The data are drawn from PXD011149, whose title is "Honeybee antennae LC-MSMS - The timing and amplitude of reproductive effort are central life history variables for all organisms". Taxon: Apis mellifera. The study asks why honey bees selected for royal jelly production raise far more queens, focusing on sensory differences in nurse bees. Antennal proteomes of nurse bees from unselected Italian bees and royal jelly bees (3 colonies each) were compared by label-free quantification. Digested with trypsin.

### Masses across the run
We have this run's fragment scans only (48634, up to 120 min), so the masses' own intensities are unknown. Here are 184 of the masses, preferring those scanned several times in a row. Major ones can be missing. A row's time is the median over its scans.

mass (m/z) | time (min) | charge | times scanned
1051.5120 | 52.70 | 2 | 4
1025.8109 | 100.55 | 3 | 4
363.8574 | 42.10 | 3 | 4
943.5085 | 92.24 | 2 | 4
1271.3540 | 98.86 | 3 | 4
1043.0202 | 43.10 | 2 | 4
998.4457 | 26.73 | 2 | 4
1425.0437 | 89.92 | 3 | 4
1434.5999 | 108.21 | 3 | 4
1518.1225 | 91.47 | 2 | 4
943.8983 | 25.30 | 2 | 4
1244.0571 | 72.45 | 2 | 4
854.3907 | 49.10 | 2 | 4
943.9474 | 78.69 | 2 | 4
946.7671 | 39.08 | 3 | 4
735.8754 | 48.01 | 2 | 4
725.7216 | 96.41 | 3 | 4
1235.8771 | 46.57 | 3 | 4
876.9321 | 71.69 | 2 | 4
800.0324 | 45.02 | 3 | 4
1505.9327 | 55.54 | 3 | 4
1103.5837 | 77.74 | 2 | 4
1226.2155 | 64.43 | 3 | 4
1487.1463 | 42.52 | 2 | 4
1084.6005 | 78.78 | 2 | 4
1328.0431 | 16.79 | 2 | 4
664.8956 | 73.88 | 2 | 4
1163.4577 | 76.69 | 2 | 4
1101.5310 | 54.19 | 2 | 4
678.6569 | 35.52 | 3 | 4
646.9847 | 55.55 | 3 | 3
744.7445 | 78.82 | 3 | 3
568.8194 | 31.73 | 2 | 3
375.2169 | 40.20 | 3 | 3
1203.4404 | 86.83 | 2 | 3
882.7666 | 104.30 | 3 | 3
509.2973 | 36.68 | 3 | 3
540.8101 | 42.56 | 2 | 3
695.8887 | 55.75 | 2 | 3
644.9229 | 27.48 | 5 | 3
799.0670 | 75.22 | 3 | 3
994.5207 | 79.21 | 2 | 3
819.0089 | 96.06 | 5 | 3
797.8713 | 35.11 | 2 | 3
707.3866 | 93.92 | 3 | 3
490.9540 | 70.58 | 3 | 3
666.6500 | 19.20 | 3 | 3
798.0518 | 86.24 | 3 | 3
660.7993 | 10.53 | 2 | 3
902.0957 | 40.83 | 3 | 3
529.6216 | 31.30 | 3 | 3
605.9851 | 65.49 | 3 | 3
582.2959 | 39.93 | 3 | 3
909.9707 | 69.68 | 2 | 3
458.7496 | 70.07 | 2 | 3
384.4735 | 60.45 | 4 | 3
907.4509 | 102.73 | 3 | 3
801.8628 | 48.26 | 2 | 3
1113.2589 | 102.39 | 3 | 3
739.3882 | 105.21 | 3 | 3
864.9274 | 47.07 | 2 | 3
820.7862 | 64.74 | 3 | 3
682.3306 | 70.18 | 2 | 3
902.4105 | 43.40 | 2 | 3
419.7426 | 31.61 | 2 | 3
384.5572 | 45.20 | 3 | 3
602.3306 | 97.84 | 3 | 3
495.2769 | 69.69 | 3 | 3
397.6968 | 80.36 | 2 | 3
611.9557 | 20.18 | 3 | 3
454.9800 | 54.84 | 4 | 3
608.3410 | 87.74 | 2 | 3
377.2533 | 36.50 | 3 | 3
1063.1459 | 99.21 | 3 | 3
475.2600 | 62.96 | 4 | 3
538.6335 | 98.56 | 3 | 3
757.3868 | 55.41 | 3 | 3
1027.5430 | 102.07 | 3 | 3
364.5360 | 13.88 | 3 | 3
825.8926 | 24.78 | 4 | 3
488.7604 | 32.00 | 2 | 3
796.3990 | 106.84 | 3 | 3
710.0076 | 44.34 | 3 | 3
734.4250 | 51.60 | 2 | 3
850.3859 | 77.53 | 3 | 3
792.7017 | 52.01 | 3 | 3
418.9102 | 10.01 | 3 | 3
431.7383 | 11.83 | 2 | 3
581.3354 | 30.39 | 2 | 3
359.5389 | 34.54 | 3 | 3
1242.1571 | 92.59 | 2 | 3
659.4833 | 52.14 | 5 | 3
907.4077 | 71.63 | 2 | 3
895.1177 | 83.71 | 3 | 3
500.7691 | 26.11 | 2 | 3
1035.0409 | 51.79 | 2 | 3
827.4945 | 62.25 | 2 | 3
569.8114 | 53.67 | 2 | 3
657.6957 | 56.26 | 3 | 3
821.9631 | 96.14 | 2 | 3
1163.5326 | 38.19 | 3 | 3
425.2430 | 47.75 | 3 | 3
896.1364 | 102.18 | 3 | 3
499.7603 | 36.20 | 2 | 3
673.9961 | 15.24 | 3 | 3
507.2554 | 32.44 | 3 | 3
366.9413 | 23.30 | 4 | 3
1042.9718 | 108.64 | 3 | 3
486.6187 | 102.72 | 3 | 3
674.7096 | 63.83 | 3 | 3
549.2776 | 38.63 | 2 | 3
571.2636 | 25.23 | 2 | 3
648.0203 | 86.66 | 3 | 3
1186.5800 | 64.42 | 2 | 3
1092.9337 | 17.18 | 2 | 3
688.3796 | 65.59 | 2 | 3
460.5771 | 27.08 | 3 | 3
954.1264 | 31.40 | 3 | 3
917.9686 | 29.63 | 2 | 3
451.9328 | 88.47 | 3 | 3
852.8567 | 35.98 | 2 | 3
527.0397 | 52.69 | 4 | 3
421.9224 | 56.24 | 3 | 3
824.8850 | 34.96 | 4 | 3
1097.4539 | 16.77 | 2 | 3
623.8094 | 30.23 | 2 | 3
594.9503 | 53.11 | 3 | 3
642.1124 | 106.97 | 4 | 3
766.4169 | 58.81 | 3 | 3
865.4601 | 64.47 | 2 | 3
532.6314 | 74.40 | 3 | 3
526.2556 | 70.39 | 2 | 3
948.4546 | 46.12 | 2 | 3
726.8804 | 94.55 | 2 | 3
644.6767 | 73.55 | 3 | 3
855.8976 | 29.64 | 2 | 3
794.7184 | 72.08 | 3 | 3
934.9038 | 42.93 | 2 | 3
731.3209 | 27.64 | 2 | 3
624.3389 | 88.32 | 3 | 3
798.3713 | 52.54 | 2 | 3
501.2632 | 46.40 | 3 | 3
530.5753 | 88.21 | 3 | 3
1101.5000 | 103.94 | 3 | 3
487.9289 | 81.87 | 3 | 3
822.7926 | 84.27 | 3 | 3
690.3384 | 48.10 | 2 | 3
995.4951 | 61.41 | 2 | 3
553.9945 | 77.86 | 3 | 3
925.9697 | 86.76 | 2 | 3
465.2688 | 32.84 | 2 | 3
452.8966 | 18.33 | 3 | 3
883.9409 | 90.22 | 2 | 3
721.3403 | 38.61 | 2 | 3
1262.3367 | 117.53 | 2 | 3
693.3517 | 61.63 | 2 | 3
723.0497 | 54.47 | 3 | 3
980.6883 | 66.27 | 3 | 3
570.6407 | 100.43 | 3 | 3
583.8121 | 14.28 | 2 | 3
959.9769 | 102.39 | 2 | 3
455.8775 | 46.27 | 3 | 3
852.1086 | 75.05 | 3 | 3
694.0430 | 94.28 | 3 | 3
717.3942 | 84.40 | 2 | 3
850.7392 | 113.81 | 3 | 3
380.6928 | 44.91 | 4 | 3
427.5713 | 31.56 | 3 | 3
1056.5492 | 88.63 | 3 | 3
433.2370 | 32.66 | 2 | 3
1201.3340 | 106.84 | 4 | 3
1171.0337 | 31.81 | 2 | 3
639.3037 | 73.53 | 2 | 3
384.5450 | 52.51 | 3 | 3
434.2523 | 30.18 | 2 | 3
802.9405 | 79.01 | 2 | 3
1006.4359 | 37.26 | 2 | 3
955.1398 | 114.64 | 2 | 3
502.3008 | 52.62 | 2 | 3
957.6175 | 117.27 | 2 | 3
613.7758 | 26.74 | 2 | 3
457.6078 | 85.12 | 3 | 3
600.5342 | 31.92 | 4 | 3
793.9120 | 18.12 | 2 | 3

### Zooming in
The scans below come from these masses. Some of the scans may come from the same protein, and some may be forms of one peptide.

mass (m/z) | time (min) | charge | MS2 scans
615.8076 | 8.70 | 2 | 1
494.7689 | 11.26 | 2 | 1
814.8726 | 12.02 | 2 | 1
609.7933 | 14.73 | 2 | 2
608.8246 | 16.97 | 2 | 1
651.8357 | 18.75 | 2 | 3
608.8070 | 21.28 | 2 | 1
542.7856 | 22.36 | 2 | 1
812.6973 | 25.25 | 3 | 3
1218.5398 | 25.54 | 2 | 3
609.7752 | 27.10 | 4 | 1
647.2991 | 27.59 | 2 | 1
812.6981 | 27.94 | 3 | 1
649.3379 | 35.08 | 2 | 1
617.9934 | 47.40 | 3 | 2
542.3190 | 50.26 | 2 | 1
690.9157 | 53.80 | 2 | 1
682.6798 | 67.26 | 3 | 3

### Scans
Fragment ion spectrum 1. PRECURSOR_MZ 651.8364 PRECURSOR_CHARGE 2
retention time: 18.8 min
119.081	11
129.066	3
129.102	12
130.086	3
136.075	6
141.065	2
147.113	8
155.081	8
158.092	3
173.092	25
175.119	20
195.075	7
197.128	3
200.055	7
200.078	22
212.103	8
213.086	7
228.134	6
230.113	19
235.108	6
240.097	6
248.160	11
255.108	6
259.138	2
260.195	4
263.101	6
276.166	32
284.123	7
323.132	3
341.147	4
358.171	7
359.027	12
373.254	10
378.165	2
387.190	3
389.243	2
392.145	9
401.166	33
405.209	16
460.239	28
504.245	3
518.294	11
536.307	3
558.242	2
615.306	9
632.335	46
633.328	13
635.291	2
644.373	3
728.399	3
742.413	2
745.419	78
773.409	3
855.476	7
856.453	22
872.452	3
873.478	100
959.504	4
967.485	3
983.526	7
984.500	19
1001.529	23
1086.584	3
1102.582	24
Fragment annotation:
- y1-NH3+, 158.092
- a2+, 173.092
- y1+, 175.119
- internal TQ-H2O, 212.103
- internal LN, 228.134
- internal TQ, 230.113
- y2-NH3+, 259.138
- y2+, 276.166
- b3-H2O+, 284.123
- internal TQQ, 358.171
- y3+, 405.209
- y4+, 518.294
- y5-NH3+, 615.306
- y5+, 632.335
- y6-NH3+, 728.399
- y6+, 745.419
- y7-NH3+, 856.453
- y7+, 873.478
- y8-H2O+, 983.526
- y8-NH3+, 984.500
- y8+, 1001.529
- y9+, 1102.582
Peptide candidates:
1) AETQQLNLETR (0.99)
From: Eukaryotic translation initiation factor 3 subunit A (414004, A0A7M7TFJ6)

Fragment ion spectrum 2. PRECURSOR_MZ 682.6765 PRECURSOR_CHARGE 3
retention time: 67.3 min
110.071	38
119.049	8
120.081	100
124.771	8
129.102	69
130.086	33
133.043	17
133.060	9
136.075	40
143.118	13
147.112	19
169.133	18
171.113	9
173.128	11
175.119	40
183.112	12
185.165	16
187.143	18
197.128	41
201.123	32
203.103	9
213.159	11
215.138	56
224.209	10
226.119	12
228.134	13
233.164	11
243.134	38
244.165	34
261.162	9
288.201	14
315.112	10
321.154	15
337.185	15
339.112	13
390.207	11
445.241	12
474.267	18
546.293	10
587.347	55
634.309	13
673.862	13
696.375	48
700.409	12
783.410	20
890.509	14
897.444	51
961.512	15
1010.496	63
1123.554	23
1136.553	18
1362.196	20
Fragment annotation:
- immonium H, 110.071
- immonium F, 120.081
- immonium C(cam), 133.043
- a2+, 143.118
- b2+, 171.113
- y1+, 175.119
- b3+, 228.134
- y2+, 288.201
- internal GPC[+57.0215], 315.112
- y4-NH3+, 445.241
- y11++, 634.309
- y6+, 696.375
- y7+, 783.410
- y8+, 897.444
Peptide candidates:
1) IGGFSIFGPC[+57.0215]LNSPHSSIR (0.90)
From: Hsp70-binding protein 1 (409521, A0A7M7R5W6)

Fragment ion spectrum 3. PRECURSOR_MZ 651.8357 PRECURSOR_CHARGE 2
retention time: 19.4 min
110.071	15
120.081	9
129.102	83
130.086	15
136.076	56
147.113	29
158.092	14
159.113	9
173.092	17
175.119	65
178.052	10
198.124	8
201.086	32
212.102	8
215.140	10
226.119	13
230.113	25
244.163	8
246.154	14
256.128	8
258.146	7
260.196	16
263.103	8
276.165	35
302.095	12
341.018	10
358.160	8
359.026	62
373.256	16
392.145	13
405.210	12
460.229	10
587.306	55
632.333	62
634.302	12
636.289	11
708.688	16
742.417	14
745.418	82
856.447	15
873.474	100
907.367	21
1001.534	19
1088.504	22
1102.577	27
The same precursor as scan 1. Shared peaks include that scan's y1+, y2+, y3+, y5+, y6+, y7+, y8+ and y9+.
Fragment annotation:
- y1-NH3+, 158.092
- a2+, 173.092
- y1+, 175.119
- b2+, 201.086
- internal TQ-H2O, 212.102
- internal TQ, 230.113
- y2+, 276.165
- y3+, 405.210
- y5+, 632.333
- y6+, 745.418
- y7-NH3+, 856.447
- y7+, 873.474
- y8+, 1001.534
- y9+, 1102.577
Peptide candidates:
1) AETQQLNLETR (0.99)
From: Eukaryotic translation initiation factor 3 subunit A (414004, A0A7M7TFJ6)

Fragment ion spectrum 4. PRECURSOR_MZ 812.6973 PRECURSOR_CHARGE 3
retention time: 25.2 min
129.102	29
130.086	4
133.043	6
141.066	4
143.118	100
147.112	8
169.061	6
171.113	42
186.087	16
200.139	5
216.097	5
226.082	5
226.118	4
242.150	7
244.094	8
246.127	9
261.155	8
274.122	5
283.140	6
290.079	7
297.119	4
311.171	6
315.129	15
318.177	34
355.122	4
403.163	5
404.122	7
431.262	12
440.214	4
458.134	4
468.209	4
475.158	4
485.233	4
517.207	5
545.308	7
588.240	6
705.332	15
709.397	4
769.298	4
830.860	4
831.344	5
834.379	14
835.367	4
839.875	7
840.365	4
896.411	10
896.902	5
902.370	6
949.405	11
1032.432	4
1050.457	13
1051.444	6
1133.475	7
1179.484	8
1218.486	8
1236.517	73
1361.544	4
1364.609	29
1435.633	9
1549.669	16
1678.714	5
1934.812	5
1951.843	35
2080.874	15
Fragment annotation:
- y1-H2O+, 129.102
- y1-NH3+, 130.086
- immonium C(cam), 133.043
- a2+, 143.118
- y1+, 147.112
- b2+, 171.113
- internal AN, 186.087
- internal AK, 200.139
- internal NE-CO, 216.097
- internal NE-H2O, 226.082
- b3+, 242.150
- internal NE, 244.094
- internal C[+57.0215]I-CO, 246.127
- y2+, 261.155
- internal C[+57.0215]I, 274.122
- internal EC[+57.0215], 290.079
- internal ANE-H2O, 297.119
- internal ANE, 315.129
- y3+, 318.177
- internal EC[+57.0215]I, 403.163
- internal NEC[+57.0215], 404.122
- y4+, 431.262
- b5-NH3+, 468.209
- internal ANEC[+57.0215], 475.158
- b5+, 485.233
- y9-NH3++, 517.207
- y5+, 545.308
- y6+, 705.332
- y15-H2O++, 830.860
- y15-NH3++, 831.344
- y7+, 834.379
- y15++, 839.875
- y16++, 896.411
- y8+, 949.405
- y9-H2O+, 1032.432
- y9+, 1050.457
- b19-NH3++, 1051.444
- y20++, 1133.475
- y10+, 1179.484
- y11-H2O+, 1218.486
- y11+, 1236.517
- y12+, 1364.609
- y13+, 1435.633
- y14+, 1549.669
- y15+, 1678.714
- y17-NH3+, 1934.812
- y17+, 1951.843
- y18+, 2080.874
Peptide candidates:
1) GIANEC[+57.0215]IENAKGETDEC[+57.0215]NIGNK (0.99)
From: Odorant binding protein 2 precursor (Obp2, A0A8U0WQ64)

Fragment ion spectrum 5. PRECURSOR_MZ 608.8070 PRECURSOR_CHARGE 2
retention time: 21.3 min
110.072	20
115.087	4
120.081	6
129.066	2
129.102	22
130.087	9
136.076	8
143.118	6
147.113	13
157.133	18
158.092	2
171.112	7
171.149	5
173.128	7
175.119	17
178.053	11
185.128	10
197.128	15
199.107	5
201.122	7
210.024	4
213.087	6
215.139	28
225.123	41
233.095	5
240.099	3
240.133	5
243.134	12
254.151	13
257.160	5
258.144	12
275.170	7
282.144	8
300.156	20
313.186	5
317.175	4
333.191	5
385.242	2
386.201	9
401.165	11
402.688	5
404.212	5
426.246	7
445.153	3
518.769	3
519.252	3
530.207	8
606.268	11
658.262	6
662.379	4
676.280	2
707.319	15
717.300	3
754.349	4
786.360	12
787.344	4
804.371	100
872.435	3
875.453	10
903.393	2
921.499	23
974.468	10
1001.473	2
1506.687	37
Fragment annotation:
- y1-H2O+, 129.102
- y1-NH3+, 130.087
- internal LG-CO, 143.118
- y1+, 147.113
- internal LG, 171.112
- internal PT, 199.107
- a2+, 215.139
- b2-H2O+, 225.123
- b2+, 243.134
- y2-H2O+, 257.160
- y2-NH3+, 258.144
- y2+, 275.170
- b3-H2O+, 282.144
- b3+, 300.156
- y3-H2O+, 386.201
- internal PTSD, 401.165
- y7++, 402.688
- y3+, 404.212
- internal PTSDE, 530.207
- y5+, 606.268
- internal PTSDEQ, 658.262
- y6+, 707.319
- y7-H2O+, 786.360
- y7-NH3+, 787.344
- y7+, 804.371
- y9+, 974.468
Peptide candidates:
1) ELGLPTSDEQK (0.99)
From: Nuclear migration protein nudC (LOC408304, A0A7M7TEQ7)

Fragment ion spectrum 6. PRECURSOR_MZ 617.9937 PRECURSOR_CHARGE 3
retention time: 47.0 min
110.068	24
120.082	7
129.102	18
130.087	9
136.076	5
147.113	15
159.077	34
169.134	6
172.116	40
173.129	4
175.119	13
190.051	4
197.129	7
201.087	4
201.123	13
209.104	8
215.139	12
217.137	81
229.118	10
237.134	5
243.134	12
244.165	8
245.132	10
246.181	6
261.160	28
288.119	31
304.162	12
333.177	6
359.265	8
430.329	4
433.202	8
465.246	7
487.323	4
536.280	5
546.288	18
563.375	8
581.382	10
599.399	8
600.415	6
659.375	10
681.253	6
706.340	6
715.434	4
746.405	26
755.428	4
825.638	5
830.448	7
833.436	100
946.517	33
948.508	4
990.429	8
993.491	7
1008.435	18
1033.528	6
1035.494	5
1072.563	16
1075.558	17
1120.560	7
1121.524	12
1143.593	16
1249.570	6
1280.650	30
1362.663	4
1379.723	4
Fragment annotation:
- y1-H2O+, 129.102
- y1-NH3+, 130.087
- y1+, 147.113
- a2+, 217.137
- y4++, 244.165
- b2+, 245.132
- y2+, 246.181
- y3+, 359.265
- internal EVVH, 465.246
- y4+, 487.323
- y6+, 715.434
- y10+, 1072.563
- y11+, 1143.593
- y12+, 1280.650
- y13+, 1379.723
Peptide candidates:
1) MIEVVHAGNADDIQLVK (0.99)
From: Odorant binding protein 2 precursor (Obp2, A0A8U0WQ64)

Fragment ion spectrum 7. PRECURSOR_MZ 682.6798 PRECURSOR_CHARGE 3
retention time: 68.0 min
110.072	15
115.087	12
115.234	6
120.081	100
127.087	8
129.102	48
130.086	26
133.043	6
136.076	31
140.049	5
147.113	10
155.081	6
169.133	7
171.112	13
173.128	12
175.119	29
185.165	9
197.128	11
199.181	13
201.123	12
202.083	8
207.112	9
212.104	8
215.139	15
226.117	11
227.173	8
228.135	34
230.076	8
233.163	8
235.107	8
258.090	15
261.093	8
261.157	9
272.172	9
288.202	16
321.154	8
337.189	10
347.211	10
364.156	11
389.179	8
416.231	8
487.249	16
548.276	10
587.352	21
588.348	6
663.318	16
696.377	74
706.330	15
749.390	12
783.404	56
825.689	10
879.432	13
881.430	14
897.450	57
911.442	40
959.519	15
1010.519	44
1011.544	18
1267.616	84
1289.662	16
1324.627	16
The same precursor as scan 2. Shared peaks include that scan's b2+, b3+, y1+, y2+, y6+, y7+ and y8+.
Fragment annotation:
- immonium H, 110.072
- immonium F, 120.081
- internal GP-CO, 127.087
- immonium C(cam), 133.043
- internal GP, 155.081
- b2+, 171.112
- internal SI-CO, 173.128
- y1+, 175.119
- internal SI, 201.123
- internal NS, 202.083
- internal FS-CO, 207.112
- b3+, 228.135
- internal IF-CO, 233.163
- internal FS, 235.107
- internal PC[+57.0215], 258.090
- internal IF, 261.157
- y2+, 288.202
- y6+, 696.377
- y7+, 783.404
- y8-H2O+, 879.432
- y8+, 897.450
- y9+, 1010.519
- y11+, 1267.616
- y12+, 1324.627
Peptide candidates:
1) IGGFSIFGPC[+57.0215]LNSPHSSIR (0.99)
From: Hsp70-binding protein 1 (409521, A0A7M7R5W6)

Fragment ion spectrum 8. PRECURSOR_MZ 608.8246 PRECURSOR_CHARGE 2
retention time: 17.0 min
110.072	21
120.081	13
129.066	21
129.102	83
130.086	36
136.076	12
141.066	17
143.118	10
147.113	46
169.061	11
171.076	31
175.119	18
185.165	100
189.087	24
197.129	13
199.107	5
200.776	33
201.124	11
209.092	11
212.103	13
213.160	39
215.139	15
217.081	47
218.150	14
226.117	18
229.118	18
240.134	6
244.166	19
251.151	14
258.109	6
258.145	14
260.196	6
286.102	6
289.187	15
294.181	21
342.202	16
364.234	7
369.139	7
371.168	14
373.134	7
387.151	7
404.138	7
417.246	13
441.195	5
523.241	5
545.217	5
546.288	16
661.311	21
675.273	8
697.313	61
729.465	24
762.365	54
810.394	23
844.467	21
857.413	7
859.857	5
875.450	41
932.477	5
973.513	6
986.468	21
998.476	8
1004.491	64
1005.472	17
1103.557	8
Fragment annotation:
- y1-H2O+, 129.102
- y1-NH3+, 130.086
- y1+, 147.113
- a2+, 185.165
- y2-NH3+, 201.124
- b2+, 213.160
- y2+, 218.150
- y3+, 289.187
- b3+, 342.202
- internal DEQ, 373.134
- y4+, 417.246
- y5+, 546.288
- y6+, 661.311
- y7+, 762.365
- y8+, 875.450
- y9+, 1004.491
- y10+, 1103.557
Peptide candidates:
1) IVELTDEQAAK (0.99)
From: Nuclear migration protein nudC (LOC408304, A0A7M7TEQ7)

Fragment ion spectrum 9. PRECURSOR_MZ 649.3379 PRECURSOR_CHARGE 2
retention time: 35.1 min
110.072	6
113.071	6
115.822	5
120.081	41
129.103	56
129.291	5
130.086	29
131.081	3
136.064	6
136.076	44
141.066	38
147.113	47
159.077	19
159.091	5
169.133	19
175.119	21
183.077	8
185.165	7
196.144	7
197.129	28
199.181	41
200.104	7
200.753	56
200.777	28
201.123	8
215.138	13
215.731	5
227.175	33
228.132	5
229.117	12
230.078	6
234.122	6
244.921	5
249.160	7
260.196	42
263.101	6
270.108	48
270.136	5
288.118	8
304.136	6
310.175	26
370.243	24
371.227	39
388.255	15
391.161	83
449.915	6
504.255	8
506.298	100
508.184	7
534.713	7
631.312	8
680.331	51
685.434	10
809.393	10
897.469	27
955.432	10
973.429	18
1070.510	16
Fragment annotation:
- y1-H2O+, 129.103
- y1-NH3+, 130.086
- a2+, 131.081
- immonium Y, 136.076
- b2-H2O+, 141.066
- y1+, 147.113
- b2+, 159.077
- b3-H2O+, 270.108
- b3+, 288.118
- y2+, 310.175
- y4+, 506.298
- y7+, 897.469
Peptide candidates:
1) GTELYVEPVYK (0.95)
From: Odorant binding protein 2 precursor (Obp2, A0A8U0WQ64)

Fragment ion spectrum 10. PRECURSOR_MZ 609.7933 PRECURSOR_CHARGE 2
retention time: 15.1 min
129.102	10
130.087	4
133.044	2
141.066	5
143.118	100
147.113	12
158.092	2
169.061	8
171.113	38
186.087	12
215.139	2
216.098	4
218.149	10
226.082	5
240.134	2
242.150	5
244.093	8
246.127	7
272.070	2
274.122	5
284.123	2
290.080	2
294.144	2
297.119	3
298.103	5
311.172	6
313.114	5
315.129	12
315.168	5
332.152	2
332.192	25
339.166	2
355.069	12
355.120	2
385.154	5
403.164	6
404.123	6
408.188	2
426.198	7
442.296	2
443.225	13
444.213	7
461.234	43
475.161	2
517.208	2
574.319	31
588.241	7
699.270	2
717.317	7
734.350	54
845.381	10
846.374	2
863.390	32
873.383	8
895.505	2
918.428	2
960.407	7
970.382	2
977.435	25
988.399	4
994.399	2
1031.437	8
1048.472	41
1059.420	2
Relative to scan 4, the neutral mass is about 1217.50 Da lighter. Shared peaks include that scan's b2+, b3+ and y1+. Shifted by that mass: scan 4's y17+ to 734.350 (y6+ here), y18+ to 863.390 (y7+ here).
Fragment annotation:
- y1-H2O+, 129.102
- y1-NH3+, 130.087
- immonium C(cam), 133.044
- a2+, 143.118
- y1+, 147.113
- internal AN-CO, 158.092
- b2+, 171.113
- internal AN, 186.087
- internal NE-CO, 216.098
- y2+, 218.149
- internal NE-H2O, 226.082
- b3+, 242.150
- internal NE, 244.093
- internal C[+57.0215]I-CO, 246.127
- internal EC[+57.0215]-H2O, 272.070
- internal C[+57.0215]I, 274.122
- internal EC[+57.0215], 290.080
- internal ANE-H2O, 297.119
- internal ANE, 315.129
- y3-NH3+, 315.168
- y3+, 332.192
- b4-NH3+, 339.166
- internal EC[+57.0215]I-H2O, 385.154
- internal EC[+57.0215]I, 403.164
- internal NEC[+57.0215], 404.123
- y4-H2O+, 443.225
- y4-NH3+, 444.213
- y4+, 461.234
- internal ANEC[+57.0215], 475.161
- internal NEC[+57.0215]I, 517.208
- y5+, 574.319
- y6-NH3+, 717.317
- y6+, 734.350
- y7-H2O+, 845.381
- y7+, 863.390
- y8-NH3+, 960.407
- y8+, 977.435
- y9-NH3+, 1031.437
- y9+, 1048.472
Peptide candidates:
1) GIANEC[+57.0215]IENAK (0.99)
From: Odorant binding protein 2 precursor (Obp2, A0A8U0WQ64)

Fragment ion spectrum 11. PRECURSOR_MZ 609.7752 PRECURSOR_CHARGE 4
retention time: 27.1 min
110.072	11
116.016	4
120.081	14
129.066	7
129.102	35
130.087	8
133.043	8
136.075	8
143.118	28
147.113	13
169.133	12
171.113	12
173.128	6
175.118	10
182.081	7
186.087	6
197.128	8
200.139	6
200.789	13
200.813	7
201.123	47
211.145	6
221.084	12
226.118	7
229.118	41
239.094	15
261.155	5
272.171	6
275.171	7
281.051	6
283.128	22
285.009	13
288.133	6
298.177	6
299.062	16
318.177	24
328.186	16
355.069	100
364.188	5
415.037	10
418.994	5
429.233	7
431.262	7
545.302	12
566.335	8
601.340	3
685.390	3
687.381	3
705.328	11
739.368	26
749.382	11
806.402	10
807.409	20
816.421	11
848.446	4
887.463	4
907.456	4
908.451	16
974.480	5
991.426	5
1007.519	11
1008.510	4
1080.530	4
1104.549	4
Same neutral mass as scan 4, in a different charge state, but 2 min later. The peaks in common include scan 4's b2+, y1+, y2+, y3+, y4+, y5+ and y6+.
Fragment annotation:
- y1-H2O+, 129.102
- y1-NH3+, 130.087
- immonium C(cam), 133.043
- a2+, 143.118
- y1+, 147.113
- b2+, 171.113
- y2+, 261.155
- y3+, 318.177
- y4+, 431.262
- y5+, 545.302
- y6+, 705.328
Peptide candidates:
1) GIANEC[+57.0215]IENAKGETDEC[+57.0215]NIGNK (0.90)
From: Odorant binding protein 2 precursor (Obp2, A0A8U0WQ64)

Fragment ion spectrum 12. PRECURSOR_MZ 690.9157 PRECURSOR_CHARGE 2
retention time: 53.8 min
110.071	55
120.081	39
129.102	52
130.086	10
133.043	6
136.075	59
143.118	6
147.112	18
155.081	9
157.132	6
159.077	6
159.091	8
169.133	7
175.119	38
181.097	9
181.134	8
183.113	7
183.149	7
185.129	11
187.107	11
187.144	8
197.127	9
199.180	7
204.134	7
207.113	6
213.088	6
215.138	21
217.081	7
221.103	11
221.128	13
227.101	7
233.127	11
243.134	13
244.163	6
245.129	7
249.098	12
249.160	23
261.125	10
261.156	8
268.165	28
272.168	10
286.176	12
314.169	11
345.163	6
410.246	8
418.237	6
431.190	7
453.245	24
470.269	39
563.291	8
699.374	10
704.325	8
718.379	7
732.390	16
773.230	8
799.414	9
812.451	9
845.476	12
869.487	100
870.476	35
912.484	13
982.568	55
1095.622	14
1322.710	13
Fragment annotation:
- a2+, 157.132
- y1+, 175.119
- b2+, 185.129
- b3-H2O+, 268.165
- b3+, 286.176
- y4-NH3+, 453.245
- y4+, 470.269
- y6+, 699.374
- y7+, 812.451
- y8+, 869.487
- y9+, 982.568
Peptide candidates:
1) LATLLGLTQPPTR (0.99)
From: Eukaryotic translation initiation factor 3 subunit A (414004, A0A7M7TFJ6)

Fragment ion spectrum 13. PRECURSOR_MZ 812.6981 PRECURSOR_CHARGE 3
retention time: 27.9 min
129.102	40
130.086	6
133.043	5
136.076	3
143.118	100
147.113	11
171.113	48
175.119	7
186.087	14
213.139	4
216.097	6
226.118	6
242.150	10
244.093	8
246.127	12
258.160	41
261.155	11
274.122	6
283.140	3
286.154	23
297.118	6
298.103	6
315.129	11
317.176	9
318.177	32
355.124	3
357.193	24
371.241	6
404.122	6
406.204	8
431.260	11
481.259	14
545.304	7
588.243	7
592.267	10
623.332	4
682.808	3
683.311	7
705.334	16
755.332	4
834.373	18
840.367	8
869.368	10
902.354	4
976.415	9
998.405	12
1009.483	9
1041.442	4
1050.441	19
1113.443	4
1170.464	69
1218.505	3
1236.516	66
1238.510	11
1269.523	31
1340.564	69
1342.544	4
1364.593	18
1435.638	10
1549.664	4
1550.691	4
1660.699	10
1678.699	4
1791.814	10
Same neutral mass as scan 11, in a different charge state. Recurring here: that scan's b2+, y1+, y2+, y3+, y4+, y5+ and y6+.
Fragment annotation:
- y1-H2O+, 129.102
- y1-NH3+, 130.086
- immonium C(cam), 133.043
- a2+, 143.118
- y1+, 147.113
- b2+, 171.113
- internal AN, 186.087
- internal NE-CO, 216.097
- b3+, 242.150
- internal NE, 244.093
- internal C[+57.0215]I-CO, 246.127
- y2+, 261.155
- internal C[+57.0215]I, 274.122
- internal ANE-H2O, 297.118
- internal ANE, 315.129
- y3+, 318.177
- internal NEC[+57.0215], 404.122
- y4+, 431.260
- y5+, 545.304
- b11-NH3++, 592.267
- y12++, 682.808
- y6+, 705.334
- y7+, 834.373
- y17++, 976.415
- y9+, 1050.441
- y11-H2O+, 1218.505
- y11+, 1236.516
- y13+, 1435.638
- y16+, 1791.814
Peptide candidates:
1) GIANEC[+57.0215]IENAKGETDEC[+57.0215]NIGNK (0.99)
From: Odorant binding protein 2 precursor (Obp2, A0A8U0WQ64)

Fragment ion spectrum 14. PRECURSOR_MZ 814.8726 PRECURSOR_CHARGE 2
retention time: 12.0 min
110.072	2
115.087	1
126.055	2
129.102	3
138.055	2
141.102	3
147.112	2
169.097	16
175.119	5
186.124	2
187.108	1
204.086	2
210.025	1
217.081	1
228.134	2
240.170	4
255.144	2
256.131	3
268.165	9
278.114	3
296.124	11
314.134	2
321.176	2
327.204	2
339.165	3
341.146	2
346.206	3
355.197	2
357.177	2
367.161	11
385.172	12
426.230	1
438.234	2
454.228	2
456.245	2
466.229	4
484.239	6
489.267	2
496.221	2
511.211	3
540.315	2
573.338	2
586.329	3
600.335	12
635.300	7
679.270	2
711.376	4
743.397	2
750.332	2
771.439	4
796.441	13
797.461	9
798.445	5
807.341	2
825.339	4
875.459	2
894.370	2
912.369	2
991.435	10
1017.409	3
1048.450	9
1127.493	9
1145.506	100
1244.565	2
Fragment annotation:
- y1-H2O+, 129.102
- internal PA-CO, 141.102
- y1+, 147.112
- internal PA, 169.097
- b2+, 217.081
- internal SPA, 256.131
- internal PAV, 268.165
- b3-H2O+, 296.124
- b3+, 314.134
- y3+, 321.176
- internal PGPS, 339.165
- internal SPAV, 355.197
- a4+, 357.177
- b4-H2O+, 367.161
- b4+, 385.172
- a5+, 456.245
- b5-H2O+, 466.229
- b5+, 484.239
- y10++, 496.221
- internal PGPSGD, 511.211
- y6+, 635.300
- y7+, 750.332
- y8+, 807.341
- y9+, 894.370
- y10+, 991.435
- y11+, 1048.450
- y12-H2O+, 1127.493
- y12+, 1145.506
- y13+, 1244.565
Peptide candidates:
1) ESPAVPGPSGDNAESSK (0.99)
From: Nuclear migration protein nudC (LOC408304, A0A7M7TEQ7)

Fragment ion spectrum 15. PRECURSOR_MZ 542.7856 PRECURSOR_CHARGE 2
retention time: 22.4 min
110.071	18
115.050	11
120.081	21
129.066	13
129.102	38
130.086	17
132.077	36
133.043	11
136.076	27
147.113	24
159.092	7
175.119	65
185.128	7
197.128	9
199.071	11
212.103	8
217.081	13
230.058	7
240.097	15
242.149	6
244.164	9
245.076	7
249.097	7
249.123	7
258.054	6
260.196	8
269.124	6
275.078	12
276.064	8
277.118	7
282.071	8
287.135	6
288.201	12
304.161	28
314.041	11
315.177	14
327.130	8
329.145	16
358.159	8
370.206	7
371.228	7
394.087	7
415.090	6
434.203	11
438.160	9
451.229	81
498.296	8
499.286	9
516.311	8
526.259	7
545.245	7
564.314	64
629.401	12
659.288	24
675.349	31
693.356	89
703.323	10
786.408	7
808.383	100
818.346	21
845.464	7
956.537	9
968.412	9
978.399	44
Fragment annotation:
- y1-H2O+, 129.102
- y1-NH3+, 130.086
- y1+, 147.113
- a2+, 212.103
- b2+, 240.097
- y2+, 260.196
- b3+, 327.130
- y3-NH3+, 371.228
- b4-H2O+, 438.160
- y4-NH3+, 499.286
- y4+, 516.311
- y5+, 629.401
- y7+, 845.464
Peptide candidates:
1) [-17.0265]-QQSEIQQIK (0.90)
From: Eukaryotic translation initiation factor 3 subunit A (414004, A0A7M7TFJ6)

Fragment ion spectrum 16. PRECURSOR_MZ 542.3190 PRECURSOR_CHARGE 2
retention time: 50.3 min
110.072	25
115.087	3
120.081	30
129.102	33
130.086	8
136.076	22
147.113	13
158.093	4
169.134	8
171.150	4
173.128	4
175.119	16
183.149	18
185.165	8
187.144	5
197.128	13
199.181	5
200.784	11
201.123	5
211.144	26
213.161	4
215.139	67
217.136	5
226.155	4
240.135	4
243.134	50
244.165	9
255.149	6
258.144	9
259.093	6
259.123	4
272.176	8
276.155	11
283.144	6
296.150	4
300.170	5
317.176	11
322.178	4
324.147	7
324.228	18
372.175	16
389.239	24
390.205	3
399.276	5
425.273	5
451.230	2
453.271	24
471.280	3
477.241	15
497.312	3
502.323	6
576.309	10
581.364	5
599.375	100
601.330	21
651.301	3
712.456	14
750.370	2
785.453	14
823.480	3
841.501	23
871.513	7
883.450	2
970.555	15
Fragment annotation:
- y1-H2O+, 129.102
- y1-NH3+, 130.086
- y1+, 147.113
- internal IP-CO, 183.149
- internal IP, 211.144
- a2+, 215.139
- b2+, 243.134
- y2-H2O+, 258.144
- internal EE, 259.093
- y2+, 276.155
- internal IPL, 324.228
- b3+, 372.175
- y3+, 389.239
- internal EIPL, 453.271
- y4+, 502.323
- y5-H2O+, 581.364
- y5+, 599.375
- y6+, 712.456
- y7+, 841.501
Peptide candidates:
1) LEEIPLLEK (0.99)
From: Eukaryotic translation initiation factor 3 subunit A (414004, A0A7M7TFJ6)

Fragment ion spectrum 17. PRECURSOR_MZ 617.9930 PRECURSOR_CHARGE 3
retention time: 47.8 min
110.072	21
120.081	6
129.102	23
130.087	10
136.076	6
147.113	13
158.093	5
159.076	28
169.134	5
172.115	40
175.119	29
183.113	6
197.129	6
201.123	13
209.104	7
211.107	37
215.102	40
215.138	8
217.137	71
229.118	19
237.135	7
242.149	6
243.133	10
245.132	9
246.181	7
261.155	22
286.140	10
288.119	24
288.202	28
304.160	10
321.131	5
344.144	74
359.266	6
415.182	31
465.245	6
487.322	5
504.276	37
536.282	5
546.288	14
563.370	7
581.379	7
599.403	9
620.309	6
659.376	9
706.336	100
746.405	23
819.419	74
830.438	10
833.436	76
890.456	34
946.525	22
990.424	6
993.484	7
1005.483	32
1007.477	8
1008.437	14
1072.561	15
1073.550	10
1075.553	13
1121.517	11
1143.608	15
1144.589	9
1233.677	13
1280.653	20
The same precursor as scan 6. Shared peaks include scan 6's b2+, y1+, y2+, y3+, y4+, y10+, y11+ and y12+.
Fragment annotation:
- immonium H, 110.072
- y1-H2O+, 129.102
- y1-NH3+, 130.087
- y1+, 147.113
- a2+, 217.137
- b2+, 245.132
- y2+, 246.181
- internal DDI, 344.144
- y3+, 359.266
- internal ADDI, 415.182
- internal EVVH, 465.245
- y4+, 487.322
- b8-H2O+, 819.419
- b10-NH3+, 1005.483
- y10+, 1072.561
- y11+, 1143.608
- y12+, 1280.653
Peptide candidates:
1) MIEVVHAGNADDIQLVK (0.99)
From: Odorant binding protein 2 precursor (Obp2, A0A8U0WQ64)
Likely also present: SAEISSILEER, 2+, precursor 617.32. Ions: b2+ 159.076, y1+ 175.119, b3+ 288.119, y2+ 304.160, y4+ 546.288, y6+ 746.405, y7+ 833.436, y8+ 946.525

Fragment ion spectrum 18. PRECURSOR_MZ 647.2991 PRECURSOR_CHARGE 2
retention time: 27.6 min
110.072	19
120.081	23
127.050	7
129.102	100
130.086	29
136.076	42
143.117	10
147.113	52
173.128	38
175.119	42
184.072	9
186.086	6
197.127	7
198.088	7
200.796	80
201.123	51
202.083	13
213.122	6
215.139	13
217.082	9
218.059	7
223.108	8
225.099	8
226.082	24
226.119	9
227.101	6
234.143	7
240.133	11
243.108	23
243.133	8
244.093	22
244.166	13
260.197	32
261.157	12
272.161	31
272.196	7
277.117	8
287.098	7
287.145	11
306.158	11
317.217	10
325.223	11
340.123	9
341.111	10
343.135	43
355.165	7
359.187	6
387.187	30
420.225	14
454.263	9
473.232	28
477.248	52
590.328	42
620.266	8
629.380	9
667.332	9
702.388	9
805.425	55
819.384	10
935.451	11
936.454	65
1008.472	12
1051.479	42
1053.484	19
Fragment annotation:
- y1-H2O+, 129.102
- y1-NH3+, 130.086
- y1+, 147.113
- b3-H2O+, 225.099
- b3-NH3+, 226.082
- b3+, 243.108
- internal GAD, 244.093
- y2+, 260.197
- b4-H2O+, 340.123
- b4-NH3+, 341.111
- y3+, 420.225
- y4+, 477.248
- y5+, 590.328
- y7+, 805.425
- y8+, 936.454
- y9+, 1051.479
Peptide candidates:
1) NGADMSQLGC[+57.0215]LK (0.99)
From: Odorant binding protein 2 precursor (Obp2, A0A8U0WQ64)

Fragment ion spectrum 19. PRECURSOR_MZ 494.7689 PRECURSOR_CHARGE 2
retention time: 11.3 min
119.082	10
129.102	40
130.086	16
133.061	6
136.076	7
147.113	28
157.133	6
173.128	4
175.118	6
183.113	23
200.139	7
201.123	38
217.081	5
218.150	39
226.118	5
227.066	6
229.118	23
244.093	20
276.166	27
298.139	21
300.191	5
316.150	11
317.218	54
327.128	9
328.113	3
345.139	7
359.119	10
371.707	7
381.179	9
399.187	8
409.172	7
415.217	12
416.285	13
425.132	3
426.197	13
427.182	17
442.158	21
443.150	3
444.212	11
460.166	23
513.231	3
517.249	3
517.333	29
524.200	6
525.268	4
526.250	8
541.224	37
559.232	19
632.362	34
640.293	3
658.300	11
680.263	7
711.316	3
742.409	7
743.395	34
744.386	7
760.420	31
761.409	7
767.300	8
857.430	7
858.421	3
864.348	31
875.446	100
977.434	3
Fragment annotation:
- y1-H2O+, 129.102
- y1-NH3+, 130.086
- y1+, 147.113
- y2-H2O+, 200.139
- a2+, 201.123
- internal DT, 217.081
- y2+, 218.150
- b2+, 229.118
- internal DQ, 244.093
- internal DTV-H2O, 298.139
- y3-NH3+, 300.191
- internal DTV, 316.150
- y3+, 317.218
- internal QDT-H2O, 327.128
- internal QDT, 345.139
- internal DQD, 359.119
- y7-H2O++, 371.707
- internal DTVV, 415.217
- y4+, 416.285
- internal QDTV, 444.212
- internal DQDT, 460.166
- y5+, 517.333
- y6+, 632.362
- y7-H2O+, 742.409
- y7-NH3+, 743.395
- y7+, 760.420
- y8-H2O+, 857.430
- y8-NH3+, 858.421
- y8+, 875.446
Peptide candidates:
1) IDQDTVVAK (0.99)
From: Odorant binding protein 2 precursor (Obp2, A0A8U0WQ64)

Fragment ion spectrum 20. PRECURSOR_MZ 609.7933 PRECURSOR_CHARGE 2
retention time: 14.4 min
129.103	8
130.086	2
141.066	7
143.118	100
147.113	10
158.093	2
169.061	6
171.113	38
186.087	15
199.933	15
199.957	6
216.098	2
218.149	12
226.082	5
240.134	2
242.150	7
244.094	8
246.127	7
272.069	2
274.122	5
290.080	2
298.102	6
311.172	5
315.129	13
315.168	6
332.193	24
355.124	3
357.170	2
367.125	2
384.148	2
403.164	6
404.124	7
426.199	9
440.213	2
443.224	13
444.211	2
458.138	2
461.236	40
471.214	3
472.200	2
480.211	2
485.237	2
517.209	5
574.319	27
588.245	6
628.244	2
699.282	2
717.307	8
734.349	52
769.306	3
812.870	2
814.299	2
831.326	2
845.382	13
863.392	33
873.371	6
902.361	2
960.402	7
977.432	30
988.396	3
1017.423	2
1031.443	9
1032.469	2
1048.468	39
The same precursor as scan 10. The peaks in common include scan 10's y2+, y3+, y4+, y5+, y6+, y7+, y8+ and y9+.
Fragment annotation:
- y1-H2O+, 129.103
- y1-NH3+, 130.086
- a2+, 143.118
- y1+, 147.113
- internal AN-CO, 158.093
- b2+, 171.113
- internal AN, 186.087
- internal NE-CO, 216.098
- y2+, 218.149
- internal NE-H2O, 226.082
- b3+, 242.150
- internal NE, 244.094
- internal C[+57.0215]I-CO, 246.127
- internal EC[+57.0215]-H2O, 272.069
- internal C[+57.0215]I, 274.122
- internal EC[+57.0215], 290.080
- internal ANE, 315.129
- y3-NH3+, 315.168
- y3+, 332.193
- internal EC[+57.0215]I, 403.164
- internal NEC[+57.0215], 404.124
- y4-H2O+, 443.224
- y4-NH3+, 444.211
- y4+, 461.236
- y8-H2O++, 480.211
- b5+, 485.237
- internal NEC[+57.0215]I, 517.209
- y5+, 574.319
- b6-NH3+, 628.244
- y6+, 734.349
- y7-H2O+, 845.382
- y7+, 863.392
- y8-NH3+, 960.402
- y8+, 977.432
- y9-NH3+, 1031.443
- y9+, 1048.468
Peptide candidates:
1) GIANEC[+57.0215]IENAK (0.99)
From: Odorant binding protein 2 precursor (Obp2, A0A8U0WQ64)

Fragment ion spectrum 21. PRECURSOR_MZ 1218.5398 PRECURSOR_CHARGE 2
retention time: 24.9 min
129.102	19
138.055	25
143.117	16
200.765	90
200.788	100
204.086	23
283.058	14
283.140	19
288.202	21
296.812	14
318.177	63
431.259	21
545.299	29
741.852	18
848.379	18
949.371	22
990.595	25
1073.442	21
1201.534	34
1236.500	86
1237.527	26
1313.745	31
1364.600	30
The same neutral mass as scan 4, in a different charge state and at about the same time. Shared peaks include that scan's y3+, y4+, y5+, y11+ and y12+.
Fragment annotation:
- y1-H2O+, 129.102
- a2+, 143.117
- y3+, 318.177
- y4+, 431.259
- y5+, 545.299
- y11+, 1236.500
- y12+, 1364.600
Peptide candidates:
1) GIANEC[+57.0215]IENAKGETDEC[+57.0215]NIGNK (0.60)
2) none of these (0.40)
From: Odorant binding protein 2 precursor (Obp2, A0A8U0WQ64), if the peptide is right

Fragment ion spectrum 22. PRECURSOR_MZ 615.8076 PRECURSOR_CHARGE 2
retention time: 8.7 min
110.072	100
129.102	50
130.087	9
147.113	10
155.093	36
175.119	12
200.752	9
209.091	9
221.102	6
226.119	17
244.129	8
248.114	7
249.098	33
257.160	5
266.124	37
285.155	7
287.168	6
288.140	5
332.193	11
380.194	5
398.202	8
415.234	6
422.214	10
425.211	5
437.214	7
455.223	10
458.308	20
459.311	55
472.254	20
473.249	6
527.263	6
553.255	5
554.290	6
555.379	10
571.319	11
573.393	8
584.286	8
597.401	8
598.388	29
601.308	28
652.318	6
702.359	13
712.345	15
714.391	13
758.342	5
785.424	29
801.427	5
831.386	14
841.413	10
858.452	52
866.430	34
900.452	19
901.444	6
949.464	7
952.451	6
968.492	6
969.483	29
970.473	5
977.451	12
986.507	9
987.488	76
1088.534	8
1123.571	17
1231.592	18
Fragment annotation:
- y1+, 175.119
- b2-H2O+, 226.119
- b2+, 244.129
- y4+, 473.249
- y5-NH3+, 584.286
- y5+, 601.308
- y6+, 714.391
- y7+, 785.424
- y8+, 900.452
- y9-H2O+, 969.483
- y9-NH3+, 970.473
- y9+, 987.488
Peptide candidates:
1) DKSDAIQNSPR (0.99)
From: Eukaryotic translation initiation factor 3 subunit A (414004, A0A7M7TFJ6)

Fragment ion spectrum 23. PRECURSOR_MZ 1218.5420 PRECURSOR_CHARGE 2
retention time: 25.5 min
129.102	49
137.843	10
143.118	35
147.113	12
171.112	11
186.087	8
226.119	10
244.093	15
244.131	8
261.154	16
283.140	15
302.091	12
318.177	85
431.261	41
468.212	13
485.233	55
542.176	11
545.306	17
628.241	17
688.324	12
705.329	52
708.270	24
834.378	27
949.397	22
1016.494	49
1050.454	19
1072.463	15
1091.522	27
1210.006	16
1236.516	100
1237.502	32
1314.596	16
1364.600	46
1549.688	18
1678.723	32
Same neutral mass as scan 4, in a different charge state and at about the same time. Recurring here: scan 4's y6+, y7+, y8+, y9+, y11+, y12+, y14+ and y15+.
Fragment annotation:
- y1-H2O+, 129.102
- a2+, 143.118
- y1+, 147.113
- b2+, 171.112
- internal AN, 186.087
- internal NE, 244.093
- y2-NH3+, 244.131
- y2+, 261.154
- y3+, 318.177
- y4+, 431.261
- b5-NH3+, 468.212
- b5+, 485.233
- y5+, 545.306
- b6-NH3+, 628.241
- y6+, 705.329
- y7+, 834.378
- y8+, 949.397
- y9+, 1050.454
- b10+, 1072.463
- parent-NH3++, 1210.006
- y11+, 1236.516
- y12+, 1364.600
- y14+, 1549.688
- y15+, 1678.723
Peptide candidates:
1) GIANEC[+57.0215]IENAKGETDEC[+57.0215]NIGNK (0.99)
From: Odorant binding protein 2 precursor (Obp2, A0A8U0WQ64)

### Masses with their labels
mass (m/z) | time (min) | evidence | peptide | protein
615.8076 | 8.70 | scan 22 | DKSDAIQNSPR | Eukaryotic translation initiation factor 3 subunit A (A0A7M7TFJ6)
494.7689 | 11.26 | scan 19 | IDQDTVVAK | Obp2
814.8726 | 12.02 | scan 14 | ESPAVPGPSGDNAESSK | Nuclear migration protein nudC (A0A7M7TEQ7)
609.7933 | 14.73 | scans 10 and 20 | GIANEC[+57.0215]IENAK | Obp2
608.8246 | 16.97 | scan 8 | IVELTDEQAAK | Nuclear migration protein nudC (A0A7M7TEQ7)
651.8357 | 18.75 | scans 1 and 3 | AETQQLNLETR | Eukaryotic translation initiation factor 3 subunit A (A0A7M7TFJ6)
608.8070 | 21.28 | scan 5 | ELGLPTSDEQK | Nuclear migration protein nudC (A0A7M7TEQ7)
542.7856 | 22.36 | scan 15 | [-17.0265]-QQSEIQQIK | Eukaryotic translation initiation factor 3 subunit A (A0A7M7TFJ6)
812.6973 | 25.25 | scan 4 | GIANEC[+57.0215]IENAKGETDEC[+57.0215]NIGNK | Obp2
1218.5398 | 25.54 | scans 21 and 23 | GIANEC[+57.0215]IENAKGETDEC[+57.0215]NIGNK | Obp2
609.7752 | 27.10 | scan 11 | GIANEC[+57.0215]IENAKGETDEC[+57.0215]NIGNK | Obp2
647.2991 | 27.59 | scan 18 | NGADMSQLGC[+57.0215]LK | Obp2
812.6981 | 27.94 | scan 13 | GIANEC[+57.0215]IENAKGETDEC[+57.0215]NIGNK | Obp2
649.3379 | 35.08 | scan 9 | GTELYVEPVYK | Obp2
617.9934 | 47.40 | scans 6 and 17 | MIEVVHAGNADDIQLVK | Obp2
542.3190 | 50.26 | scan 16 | LEEIPLLEK | Eukaryotic translation initiation factor 3 subunit A (A0A7M7TFJ6)
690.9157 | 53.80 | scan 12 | LATLLGLTQPPTR | Eukaryotic translation initiation factor 3 subunit A (A0A7M7TFJ6)
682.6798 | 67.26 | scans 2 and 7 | IGGFSIFGPC[+57.0215]LNSPHSSIR | Hsp70-binding protein 1 (A0A7M7R5W6)

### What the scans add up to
- Scans 1, 3, 12, 15, 16 and 22: 5 peptides of Eukaryotic translation initiation factor 3 subunit A (414004, A0A7M7TFJ6). These scans cover residues 225-235, 357-369, 624-632, 704-712 and 1047-1057 of its 1098 residues.
- Scans 4, 6, 9, 10, 11, 13, 17, 18, 19, 20 and 23: 6 peptides of Odorant binding protein 2 precursor (Obp2, A0A8U0WQ64). These scans cover residues 20-28, 59-70 and 82-131 of its 142 residues. Scan 21 may belong here too.
- Scans 5, 8 and 14: 3 peptides of Nuclear migration protein nudC (LOC408304, A0A7M7TEQ7). These scans cover residues 106-116, 129-145 and 302-312 of its 335 residues.